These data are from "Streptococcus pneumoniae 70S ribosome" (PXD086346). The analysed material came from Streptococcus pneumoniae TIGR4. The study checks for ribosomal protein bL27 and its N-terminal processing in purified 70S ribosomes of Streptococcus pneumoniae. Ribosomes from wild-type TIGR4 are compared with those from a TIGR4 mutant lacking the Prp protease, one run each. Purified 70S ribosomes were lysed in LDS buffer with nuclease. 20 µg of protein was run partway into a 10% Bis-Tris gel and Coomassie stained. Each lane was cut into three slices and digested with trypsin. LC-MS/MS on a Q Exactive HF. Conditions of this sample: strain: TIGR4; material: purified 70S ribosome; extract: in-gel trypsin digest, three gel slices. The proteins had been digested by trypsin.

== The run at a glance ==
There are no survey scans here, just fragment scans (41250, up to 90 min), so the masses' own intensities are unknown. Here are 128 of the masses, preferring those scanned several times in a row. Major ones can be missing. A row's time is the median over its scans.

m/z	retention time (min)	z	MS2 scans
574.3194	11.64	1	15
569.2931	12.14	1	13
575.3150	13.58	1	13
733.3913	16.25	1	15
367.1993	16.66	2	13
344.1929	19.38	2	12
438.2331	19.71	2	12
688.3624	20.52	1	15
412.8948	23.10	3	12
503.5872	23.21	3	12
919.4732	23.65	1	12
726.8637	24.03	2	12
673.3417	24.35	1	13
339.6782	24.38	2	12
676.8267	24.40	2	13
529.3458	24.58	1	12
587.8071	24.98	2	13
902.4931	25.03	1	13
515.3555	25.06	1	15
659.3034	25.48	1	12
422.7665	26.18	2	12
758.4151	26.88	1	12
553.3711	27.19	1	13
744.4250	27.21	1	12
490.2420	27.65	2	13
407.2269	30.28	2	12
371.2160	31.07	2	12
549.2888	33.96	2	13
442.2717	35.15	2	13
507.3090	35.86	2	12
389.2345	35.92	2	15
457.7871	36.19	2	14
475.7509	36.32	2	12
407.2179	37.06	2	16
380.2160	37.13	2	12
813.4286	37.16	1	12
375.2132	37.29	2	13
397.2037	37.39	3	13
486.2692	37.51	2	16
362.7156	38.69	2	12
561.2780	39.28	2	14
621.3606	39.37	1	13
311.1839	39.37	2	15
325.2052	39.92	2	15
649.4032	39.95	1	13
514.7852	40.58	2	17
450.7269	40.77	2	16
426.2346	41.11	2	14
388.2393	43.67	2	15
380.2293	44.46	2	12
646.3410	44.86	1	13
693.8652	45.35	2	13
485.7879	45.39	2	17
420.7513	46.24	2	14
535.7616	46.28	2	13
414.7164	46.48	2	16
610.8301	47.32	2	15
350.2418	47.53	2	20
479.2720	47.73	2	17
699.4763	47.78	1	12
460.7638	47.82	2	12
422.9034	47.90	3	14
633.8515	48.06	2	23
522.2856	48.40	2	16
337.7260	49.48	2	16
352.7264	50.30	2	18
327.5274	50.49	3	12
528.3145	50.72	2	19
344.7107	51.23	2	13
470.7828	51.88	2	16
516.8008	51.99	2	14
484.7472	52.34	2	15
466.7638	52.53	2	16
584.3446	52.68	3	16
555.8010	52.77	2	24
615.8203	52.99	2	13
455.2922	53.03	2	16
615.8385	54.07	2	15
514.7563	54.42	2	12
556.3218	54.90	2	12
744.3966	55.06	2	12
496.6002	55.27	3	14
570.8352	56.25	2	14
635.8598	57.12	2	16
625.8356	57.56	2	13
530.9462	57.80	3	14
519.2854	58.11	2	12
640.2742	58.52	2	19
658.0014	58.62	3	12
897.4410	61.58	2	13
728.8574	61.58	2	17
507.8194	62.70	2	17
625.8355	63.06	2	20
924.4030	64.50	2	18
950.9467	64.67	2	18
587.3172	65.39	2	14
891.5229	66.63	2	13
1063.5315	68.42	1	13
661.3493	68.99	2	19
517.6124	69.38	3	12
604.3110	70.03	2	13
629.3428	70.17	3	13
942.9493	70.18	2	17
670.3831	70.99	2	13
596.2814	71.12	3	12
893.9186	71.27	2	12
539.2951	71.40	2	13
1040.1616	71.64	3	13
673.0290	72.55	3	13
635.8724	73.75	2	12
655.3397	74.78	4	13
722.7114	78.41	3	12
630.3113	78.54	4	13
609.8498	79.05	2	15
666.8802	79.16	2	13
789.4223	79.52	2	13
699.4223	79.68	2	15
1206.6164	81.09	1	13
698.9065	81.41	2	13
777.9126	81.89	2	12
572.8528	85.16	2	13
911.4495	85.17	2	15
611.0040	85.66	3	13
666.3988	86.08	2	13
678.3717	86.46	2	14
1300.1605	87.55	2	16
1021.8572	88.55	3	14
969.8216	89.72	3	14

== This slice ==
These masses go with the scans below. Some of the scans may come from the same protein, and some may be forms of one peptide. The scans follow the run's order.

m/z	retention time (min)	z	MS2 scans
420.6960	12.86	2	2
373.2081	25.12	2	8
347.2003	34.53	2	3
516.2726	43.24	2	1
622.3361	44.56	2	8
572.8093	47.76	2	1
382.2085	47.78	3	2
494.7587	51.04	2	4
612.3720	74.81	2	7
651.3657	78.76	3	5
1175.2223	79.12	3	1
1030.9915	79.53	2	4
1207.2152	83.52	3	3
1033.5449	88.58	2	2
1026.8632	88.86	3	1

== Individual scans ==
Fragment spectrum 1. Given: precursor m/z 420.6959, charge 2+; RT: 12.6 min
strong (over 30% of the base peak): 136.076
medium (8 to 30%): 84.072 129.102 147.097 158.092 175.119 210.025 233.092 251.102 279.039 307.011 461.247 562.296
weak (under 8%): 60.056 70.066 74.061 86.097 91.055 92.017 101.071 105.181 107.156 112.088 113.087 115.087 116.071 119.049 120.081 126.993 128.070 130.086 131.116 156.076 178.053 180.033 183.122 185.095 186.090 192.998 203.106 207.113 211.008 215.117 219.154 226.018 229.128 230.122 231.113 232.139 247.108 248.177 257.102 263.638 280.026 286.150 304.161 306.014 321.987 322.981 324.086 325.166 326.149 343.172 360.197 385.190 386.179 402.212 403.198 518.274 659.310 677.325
Fragment assignments: 175.119: y1 +R, 232.139: y2 +G, 360.197: y3 +Q, 461.247: y4 +T, 562.296: y5 +T, 677.325: y6 +D, 158.092: y1-NH3, 215.117: y2-NH3, 343.172: y3-NH3, 659.310: y6-H2O, 251.102: a2, 74.061: imm(T), 101.071: imm(Q), 112.088: imm(R-NH3), 136.076: imm(Y)
Leading candidate: YDTTQGR
ID confidence: 99%
Competing matches: none in contention
Source protein: Glyceraldehyde-3-phosphate dehydrogenase (gap, A0A0H2US80)

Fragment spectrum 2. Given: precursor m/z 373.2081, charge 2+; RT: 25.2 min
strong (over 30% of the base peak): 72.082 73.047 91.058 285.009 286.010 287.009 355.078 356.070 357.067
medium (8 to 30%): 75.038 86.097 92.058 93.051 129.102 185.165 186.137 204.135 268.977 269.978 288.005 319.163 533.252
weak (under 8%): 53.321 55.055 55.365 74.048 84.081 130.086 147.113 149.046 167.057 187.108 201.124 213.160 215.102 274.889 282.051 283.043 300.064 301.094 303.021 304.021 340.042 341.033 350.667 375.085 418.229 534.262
Fragment assignments: 147.113: y1 +K, 204.135: y2 +G, 319.163: y3 +D, 418.229: y4 +V, 533.252: y5 +D, 213.160: b2 +VL, 129.102: y1-H2O, 130.086: y1-NH3, 187.108: y2-NH3, 185.165: a2, 72.082: imm(V), 84.081: imm(K-NH3), 86.097: imm(L/I)
Leading candidate: VLDVDGK
ID confidence: 99%
Competing matches: none in contention
Source protein: Glyceraldehyde-3-phosphate dehydrogenase (gap, A0A0H2US80)

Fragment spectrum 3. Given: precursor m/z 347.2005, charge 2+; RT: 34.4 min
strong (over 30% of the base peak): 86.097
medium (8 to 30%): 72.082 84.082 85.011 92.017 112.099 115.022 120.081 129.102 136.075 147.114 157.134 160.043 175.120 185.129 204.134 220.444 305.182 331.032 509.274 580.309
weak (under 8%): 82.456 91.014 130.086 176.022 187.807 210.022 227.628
Fragment assignments: 147.114: y1 +K, 204.134: y2 +G, 305.182: y3 +T, 509.274: y5 +GF, 580.309: y6 +A, 185.129: b2 +LA, 129.102: y1-H2O, 130.086: y1-NH3, 157.134: a2, 84.082: imm(K-NH3), 86.097: imm(L/I), 120.081: imm(F)
Leading candidate: LAGFTGK
ID confidence: 99%
Competing matches: none in contention
Source protein: Probable cation-transporting ATPase exp7 (exp7, P35597)

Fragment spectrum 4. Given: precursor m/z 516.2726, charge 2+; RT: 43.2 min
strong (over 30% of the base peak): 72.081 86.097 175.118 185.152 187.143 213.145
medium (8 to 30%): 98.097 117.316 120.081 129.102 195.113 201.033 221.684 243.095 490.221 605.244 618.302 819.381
Fragment assignments: 175.118: y1 +R, 490.221: y4 +GEE, 605.244: y5 +D, 819.381: y7 +TL, 72.081: imm(V), 86.097: imm(L/I)
Leading candidate: LVTLDGEER
ID confidence: 80%
Competing matches: other [20%]
Source protein: Phenylalanine--tRNA ligase beta subunit (pheT, Q97S34), if the peptide is right

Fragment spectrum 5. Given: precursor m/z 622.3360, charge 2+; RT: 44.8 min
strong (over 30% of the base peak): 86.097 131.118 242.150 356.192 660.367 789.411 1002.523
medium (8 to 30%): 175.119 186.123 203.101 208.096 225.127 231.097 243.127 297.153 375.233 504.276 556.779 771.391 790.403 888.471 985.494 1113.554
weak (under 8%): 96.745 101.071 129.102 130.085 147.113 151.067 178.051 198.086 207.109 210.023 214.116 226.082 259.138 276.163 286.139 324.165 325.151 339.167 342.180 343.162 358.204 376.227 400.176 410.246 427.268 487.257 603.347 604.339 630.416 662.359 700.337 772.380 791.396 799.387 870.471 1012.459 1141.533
Fragment assignments: 175.119: y1 +R, 276.163: y2 +T, 375.233: y3 +V, 504.276: y4 +E, 603.347: y5 +V, 660.367: y6 +G, 789.411: y7 +E, 888.471: y8 +V, 1002.523: y9 +N, 242.150: b2 +IQ, 356.192: b3 +N, 259.138: y2-NH3, 358.204: y3-NH3, 487.257: y4-NH3, 771.391: y7-H2O, 772.380: y7-NH3, 870.471: y8-H2O, 985.494: y9-NH3, 1113.554: y10-NH3, 556.779: y10-H2O^2, 225.127: b2-NH3, 339.167: b3-NH3, 286.139: internal-VEG, 325.151: internal-NVE-H2O, 342.180: internal-QNV, 343.162: internal-NVE, 86.097: imm(L/I), 101.071: imm(Q)
Leading candidate: IQNVEGVEVTR
ID confidence: 99%
Competing matches: none in contention
Source protein: Glyceraldehyde-3-phosphate dehydrogenase (gap, A0A0H2US80)

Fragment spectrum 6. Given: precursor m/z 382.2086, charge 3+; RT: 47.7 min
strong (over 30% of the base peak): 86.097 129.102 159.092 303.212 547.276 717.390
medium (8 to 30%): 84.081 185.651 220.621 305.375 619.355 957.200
Fragment assignments: 303.212: y2 +KR, 547.276: y4 +DE, 717.390: y6 +AV, 84.081: imm(K-NH3), 86.097: imm(L/I), 159.092: imm(W)
Leading candidate: IQWAVDEKR
ID confidence: 90%
Competing matches: none in contention
Source protein: DEAD-box ATP-dependent RNA helicase CshB (cshB, A0A0H2UPE7)

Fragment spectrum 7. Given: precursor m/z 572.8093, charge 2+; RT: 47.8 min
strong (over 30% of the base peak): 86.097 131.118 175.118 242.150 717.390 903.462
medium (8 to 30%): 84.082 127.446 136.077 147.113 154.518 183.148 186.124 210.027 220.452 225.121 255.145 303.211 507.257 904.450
Fragment assignments: 175.118: y1 +R, 303.211: y2 +K, 717.390: y6, 903.462: y7 +W, 242.150: b2 +IQ, 507.257: y8-H2O^2, 225.121: b2-NH3, 84.082: imm(K-NH3), 86.097: imm(L/I)
Leading candidate: IQWAVDEKR
ID confidence: 99%
Competing matches: none in contention
Source protein: DEAD-box ATP-dependent RNA helicase CshB (cshB, A0A0H2UPE7)

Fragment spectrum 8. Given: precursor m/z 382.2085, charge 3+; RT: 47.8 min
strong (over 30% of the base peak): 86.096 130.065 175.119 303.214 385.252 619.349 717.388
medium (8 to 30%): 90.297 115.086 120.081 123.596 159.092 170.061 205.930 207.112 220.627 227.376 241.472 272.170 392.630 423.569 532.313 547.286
The same precursor as scan 6 and at about the same time. Shared peaks include that scan's y2, y4 and y6.
Fragment assignments: 175.119: y1 +R, 303.214: y2 +K, 547.286: y4 +DE, 717.388: y6 +AV, 86.096: imm(L/I), 159.092: imm(W)
Leading candidate: IQWAVDEKR
ID confidence: 99%
Competing matches: none in contention
Source protein: DEAD-box ATP-dependent RNA helicase CshB (cshB, A0A0H2UPE7)

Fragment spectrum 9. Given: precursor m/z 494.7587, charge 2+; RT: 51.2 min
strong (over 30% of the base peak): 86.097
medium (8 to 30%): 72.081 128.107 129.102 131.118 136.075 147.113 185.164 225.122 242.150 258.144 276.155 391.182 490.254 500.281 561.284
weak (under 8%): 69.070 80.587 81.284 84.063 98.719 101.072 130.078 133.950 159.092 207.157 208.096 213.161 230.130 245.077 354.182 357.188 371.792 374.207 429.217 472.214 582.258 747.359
Compared with scan 8, this peptide measures about 156.10 Da lighter. Shifted by that mass: scan 8's y2 to 147.113 (y1 here), y4 to 391.182 (y3 here), y6 to 561.284 (y5 here).
Fragment assignments: 147.113: y1 +K, 276.155: y2 +E, 391.182: y3 +D, 490.254: y4 +V, 561.284: y5 +A, 747.359: y6 +W, 242.150: b2 +IQ, 129.102: y1-H2O, 258.144: y2-H2O, 429.217: y7-H2O^2, 225.122: b2-NH3, 245.077: internal-DE, 72.081: imm(V), 86.097: imm(L/I), 101.072: imm(Q), 159.092: imm(W)
Leading candidate: IQWAVDEK
ID confidence: 99%
Competing matches: none in contention
Source protein: DEAD-box ATP-dependent RNA helicase CshB (cshB, A0A0H2UPE7)

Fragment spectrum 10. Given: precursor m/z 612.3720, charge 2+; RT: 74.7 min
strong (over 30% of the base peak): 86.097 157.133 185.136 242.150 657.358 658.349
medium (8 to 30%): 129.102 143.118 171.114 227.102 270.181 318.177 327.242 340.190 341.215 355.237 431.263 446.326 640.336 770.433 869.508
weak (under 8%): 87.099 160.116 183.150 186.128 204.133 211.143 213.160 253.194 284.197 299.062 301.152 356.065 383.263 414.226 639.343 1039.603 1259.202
Fragment assignments: 204.133: y2 +GK, 318.177: y3 +N, 431.263: y4 +L, 657.358: y6 +PE, 770.433: y7 +I, 869.508: y8 +V, 1039.603: y10 +GL, 242.150: b3 +AIG, 355.237: b4 +L, 129.102: y1-H2O, 301.152: y3-NH3, 639.343: y6-H2O, 640.336: y6-NH3, 157.133: a2, 143.118: internal-IG-CO, 171.114: internal-IG, 183.150: internal-IP-CO, 211.143: internal-IP, 213.160: internal-LV, 227.102: internal-PE, 270.181: internal-GLV, 284.197: internal-IGL, 383.263: internal-IGLV, 86.097: imm(L/I), 87.099: imm(L/I) 13C
Leading candidate: AIGLVIPELNGK
ID confidence: 99%
Competing matches: none in contention
Source protein: Glyceraldehyde-3-phosphate dehydrogenase (gap, A0A0H2US80)

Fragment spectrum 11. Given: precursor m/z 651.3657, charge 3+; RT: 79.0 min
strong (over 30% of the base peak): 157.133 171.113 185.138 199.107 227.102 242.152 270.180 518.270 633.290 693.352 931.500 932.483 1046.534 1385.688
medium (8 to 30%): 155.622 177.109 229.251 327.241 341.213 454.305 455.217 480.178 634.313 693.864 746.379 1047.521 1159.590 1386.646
Compared with scan 10, the neutral mass is about 728.35 Da heavier. Recurring here: scan 10's b3. Shifted by that mass: that scan's y3 to 1046.534 (y10 here), y4 to 1159.590 (y11 here), y6 to 1385.688 (y13 here).
Fragment assignments: 518.270: y5, 633.290: y6 +D, 746.379: y7 +L, 931.500: y9 +GK, 1046.534: y10 +N(+0.98), 1159.590: y11 +L, 1385.688: y13 +PE, 693.352: y13^2, 242.152: b3 +AIG, 454.305: b5 +LV, 157.133: a2, 171.113: internal-IG, 199.107: internal-PE-CO, 227.102: internal-PE, 270.180: internal-GLV, 455.217: internal-PELN(+0.98)
Leading candidate: AIGLVIPELN(+0.98)GKLDGSAQR
ID confidence: 95%
Competing matches: none in contention
Source protein: Glyceraldehyde-3-phosphate dehydrogenase (gap, A0A0H2US80)

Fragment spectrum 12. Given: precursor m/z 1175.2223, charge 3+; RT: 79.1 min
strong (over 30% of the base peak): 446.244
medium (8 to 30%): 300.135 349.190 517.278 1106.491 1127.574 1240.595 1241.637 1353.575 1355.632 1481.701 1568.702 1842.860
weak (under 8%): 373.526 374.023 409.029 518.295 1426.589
Fragment assignments: 349.190: y3 +MAK, 446.244: y4 +P, 517.278: y5 +A, 1353.575: y12, 1568.702: y15 +SGA, 1355.632: b12, 1842.860: b17, 300.135: internal-APM
Leading candidate: TVVFNTNHDVLDGTETVISGASC(+57.02)TTNC(+57.02)LAPMAK
ID confidence: 60%
Competing matches: other [40%]
Source protein: Glyceraldehyde-3-phosphate dehydrogenase (gap, A0A0H2US80), if the peptide is right

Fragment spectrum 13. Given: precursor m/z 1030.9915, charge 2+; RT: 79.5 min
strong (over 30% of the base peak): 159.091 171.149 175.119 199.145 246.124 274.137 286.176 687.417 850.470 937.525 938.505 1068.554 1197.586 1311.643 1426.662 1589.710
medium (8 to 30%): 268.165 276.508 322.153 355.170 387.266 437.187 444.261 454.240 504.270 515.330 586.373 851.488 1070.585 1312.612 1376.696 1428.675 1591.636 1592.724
Fragment assignments: 175.119: y1 +R, 387.266: y3 +LV, 515.330: y4 +Q, 586.373: y5 +A, 687.417: y6 +T, 850.470: y7 +Y, 937.525: y8 +S, 1068.554: y9 +M, 1197.586: y10 +E, 1311.643: y11 +N, 1426.662: y12 +D, 1589.710: y13 +Y, 199.145: b2 +VV, 286.176: b3 +S, 268.165: b3-H2O, 454.240: b4-H2O, 171.149: a2, 159.091: imm(W)
Leading candidate: VVSWYDNEMSYTAQLVR
ID confidence: 99%
Competing matches: none in contention
Source protein: Glyceraldehyde-3-phosphate dehydrogenase (gap, A0A0H2US80)

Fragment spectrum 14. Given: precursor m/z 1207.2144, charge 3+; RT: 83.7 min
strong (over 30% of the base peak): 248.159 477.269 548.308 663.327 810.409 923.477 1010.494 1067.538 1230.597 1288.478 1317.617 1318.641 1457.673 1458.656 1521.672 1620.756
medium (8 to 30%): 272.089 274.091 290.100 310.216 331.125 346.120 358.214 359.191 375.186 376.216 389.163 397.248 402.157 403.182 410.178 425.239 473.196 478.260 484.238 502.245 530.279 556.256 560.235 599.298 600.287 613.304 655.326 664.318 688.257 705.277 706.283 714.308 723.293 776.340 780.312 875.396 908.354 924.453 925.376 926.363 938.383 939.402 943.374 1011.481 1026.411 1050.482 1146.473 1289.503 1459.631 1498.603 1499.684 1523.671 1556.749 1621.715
Fragment assignments: 248.159: y2 +TK, 376.216: y3 +Q, 477.269: y4 +T, 548.308: y5 +A, 663.327: y6 +D, 810.409: y7 +F, 923.477: y8 +L, 1010.494: y9 +S, 1067.538: y10 +G, 1230.597: y11 +Y, 1317.617: y12 +S, 1521.672: y14 +GM(+15.99), 1620.756: y15 +V, 473.196: b5, 560.235: b6 +S, 723.293: b7 +Y, 780.312: b8 +G, 943.374: b9 +Y, 1288.478: b12 +TED, 1498.603: b14 +PI, 358.214: y3-H2O, 359.191: y3-NH3, 1556.749: y15-CH4SO, 705.277: b7-H2O, 925.376: b9-H2O, 926.363: b9-NH3, 1026.411: b10-H2O, 331.125: internal-SNE, 346.120: internal-TED, 389.163: internal-VSSD, 402.157: internal-ASNE, 403.182: internal-SSDI, 425.239: internal-DPIV, 599.298: internal-PIVSSD
Leading candidate: AASNESYGYTEDPIVSSDIVGM(+15.99)SYGSLFDATQTK
ID confidence: 99%
Competing matches: none in contention
Source protein: Glyceraldehyde-3-phosphate dehydrogenase (gap, A0A0H2US80)

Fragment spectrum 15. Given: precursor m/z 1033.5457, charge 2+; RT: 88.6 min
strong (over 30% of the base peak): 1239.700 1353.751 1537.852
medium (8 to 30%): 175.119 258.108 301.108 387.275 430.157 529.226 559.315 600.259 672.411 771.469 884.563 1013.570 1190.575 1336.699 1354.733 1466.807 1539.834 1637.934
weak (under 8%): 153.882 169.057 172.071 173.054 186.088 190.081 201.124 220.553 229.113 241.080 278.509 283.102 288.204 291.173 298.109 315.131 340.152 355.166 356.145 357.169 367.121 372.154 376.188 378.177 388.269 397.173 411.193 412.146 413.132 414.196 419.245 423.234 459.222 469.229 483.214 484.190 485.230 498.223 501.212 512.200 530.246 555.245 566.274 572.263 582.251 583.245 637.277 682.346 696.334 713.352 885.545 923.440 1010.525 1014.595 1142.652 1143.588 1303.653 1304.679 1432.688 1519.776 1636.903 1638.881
Fragment assignments: 175.119: y1 +R, 288.204: y2 +I, 387.275: y3 +V, 559.315: y5 +GD, 672.411: y6 +L, 771.469: y7 +V, 884.563: y8 +L, 1142.652: y10 +EE, 1239.700: y11 +P, 1353.751: y12 +N, 1466.807: y13 +L, 1537.852: y14 +A, 1636.903: y15 +V, 173.054: b2 +DG, 430.157: b4 +QE, 529.226: b5 +V, 600.259: b6 +A, 713.352: b7 +L, 1336.699: y12-NH3, 283.102: b3-H2O, 412.146: b4-H2O, 413.132: b4-NH3, 512.200: b5-NH3, 582.251: b6-H2O, 583.245: b6-NH3, 186.088: internal-GQ, 258.108: internal-QE, 315.131: internal-GQE, 356.145: internal-PEE, 414.196: internal-GQEV, 469.229: internal-PEEL
Leading candidate: DGQEVALNPEELVLGDVIR
ID confidence: 50%
Competing matches: DGQEVALNPEELVIGDVIR [50%]
Source protein: Probable cation-transporting ATPase exp7 (exp7, P35597)

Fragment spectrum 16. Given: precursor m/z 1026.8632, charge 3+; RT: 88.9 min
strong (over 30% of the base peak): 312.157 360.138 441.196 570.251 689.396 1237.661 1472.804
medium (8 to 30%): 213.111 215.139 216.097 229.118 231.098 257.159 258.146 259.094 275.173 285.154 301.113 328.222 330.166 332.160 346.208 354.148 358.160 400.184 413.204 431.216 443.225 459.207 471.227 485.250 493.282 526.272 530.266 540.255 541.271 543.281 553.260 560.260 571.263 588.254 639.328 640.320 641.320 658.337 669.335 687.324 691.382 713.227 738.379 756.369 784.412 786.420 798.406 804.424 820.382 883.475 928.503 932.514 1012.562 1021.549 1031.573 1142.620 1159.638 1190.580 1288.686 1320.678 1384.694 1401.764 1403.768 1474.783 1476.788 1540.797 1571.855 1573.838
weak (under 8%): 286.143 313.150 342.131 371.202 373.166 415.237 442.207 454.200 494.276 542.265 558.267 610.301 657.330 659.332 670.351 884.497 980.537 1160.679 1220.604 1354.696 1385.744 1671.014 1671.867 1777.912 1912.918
Fragment assignments: -
Leading candidate: no confident match

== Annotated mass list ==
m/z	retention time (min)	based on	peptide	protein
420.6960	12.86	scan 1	YDTTQGR	gap
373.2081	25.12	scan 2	VLDVDGK	gap
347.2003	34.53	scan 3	LAGFTGK	exp7
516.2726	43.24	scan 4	LVTLDGEER (uncertain)	pheT, if the peptide is right
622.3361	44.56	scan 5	IQNVEGVEVTR	gap
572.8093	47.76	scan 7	IQWAVDEKR	cshB
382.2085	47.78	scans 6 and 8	IQWAVDEKR	cshB
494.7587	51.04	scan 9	IQWAVDEK	cshB
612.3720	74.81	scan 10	AIGLVIPELNGK	gap
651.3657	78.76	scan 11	AIGLVIPELN(+0.98)GKLDGSAQR	gap
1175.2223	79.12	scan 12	TVVFNTNHDVLDGTETVISGASC(+57.02)TTNC(+57.02)LAPMAK (uncertain)	gap, if the peptide is right
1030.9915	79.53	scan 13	VVSWYDNEMSYTAQLVR	gap
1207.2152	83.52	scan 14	AASNESYGYTEDPIVSSDIVGM(+15.99)SYGSLFDATQTK	gap
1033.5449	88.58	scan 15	DGQEVALNPEELVLGDVIR (I or L uncertain)	exp7
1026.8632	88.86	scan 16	unlabelled	-

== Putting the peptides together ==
- Scans 1, 2, 5, 10, 11, 13 and 14: 7 peptides of Glyceraldehyde-3-phosphate dehydrogenase (gap, A0A0H2US80). These scans cover residues 21-31, 47-53, 216-234, 264-304 and 309-325 of its 335 residues. Scan 12 may belong here too.
- Scans 3 and 15: 2 peptides of Probable cation-transporting ATPase exp7 (exp7, P35597). These scans cover residues 106-124 and 212-218 of its 778 residues.
- Scans 6, 7, 8 and 9: 2 peptides of DEAD-box ATP-dependent RNA helicase CshB (cshB, A0A0H2UPE7). These scans cover residues 416-424 of its 447 residues.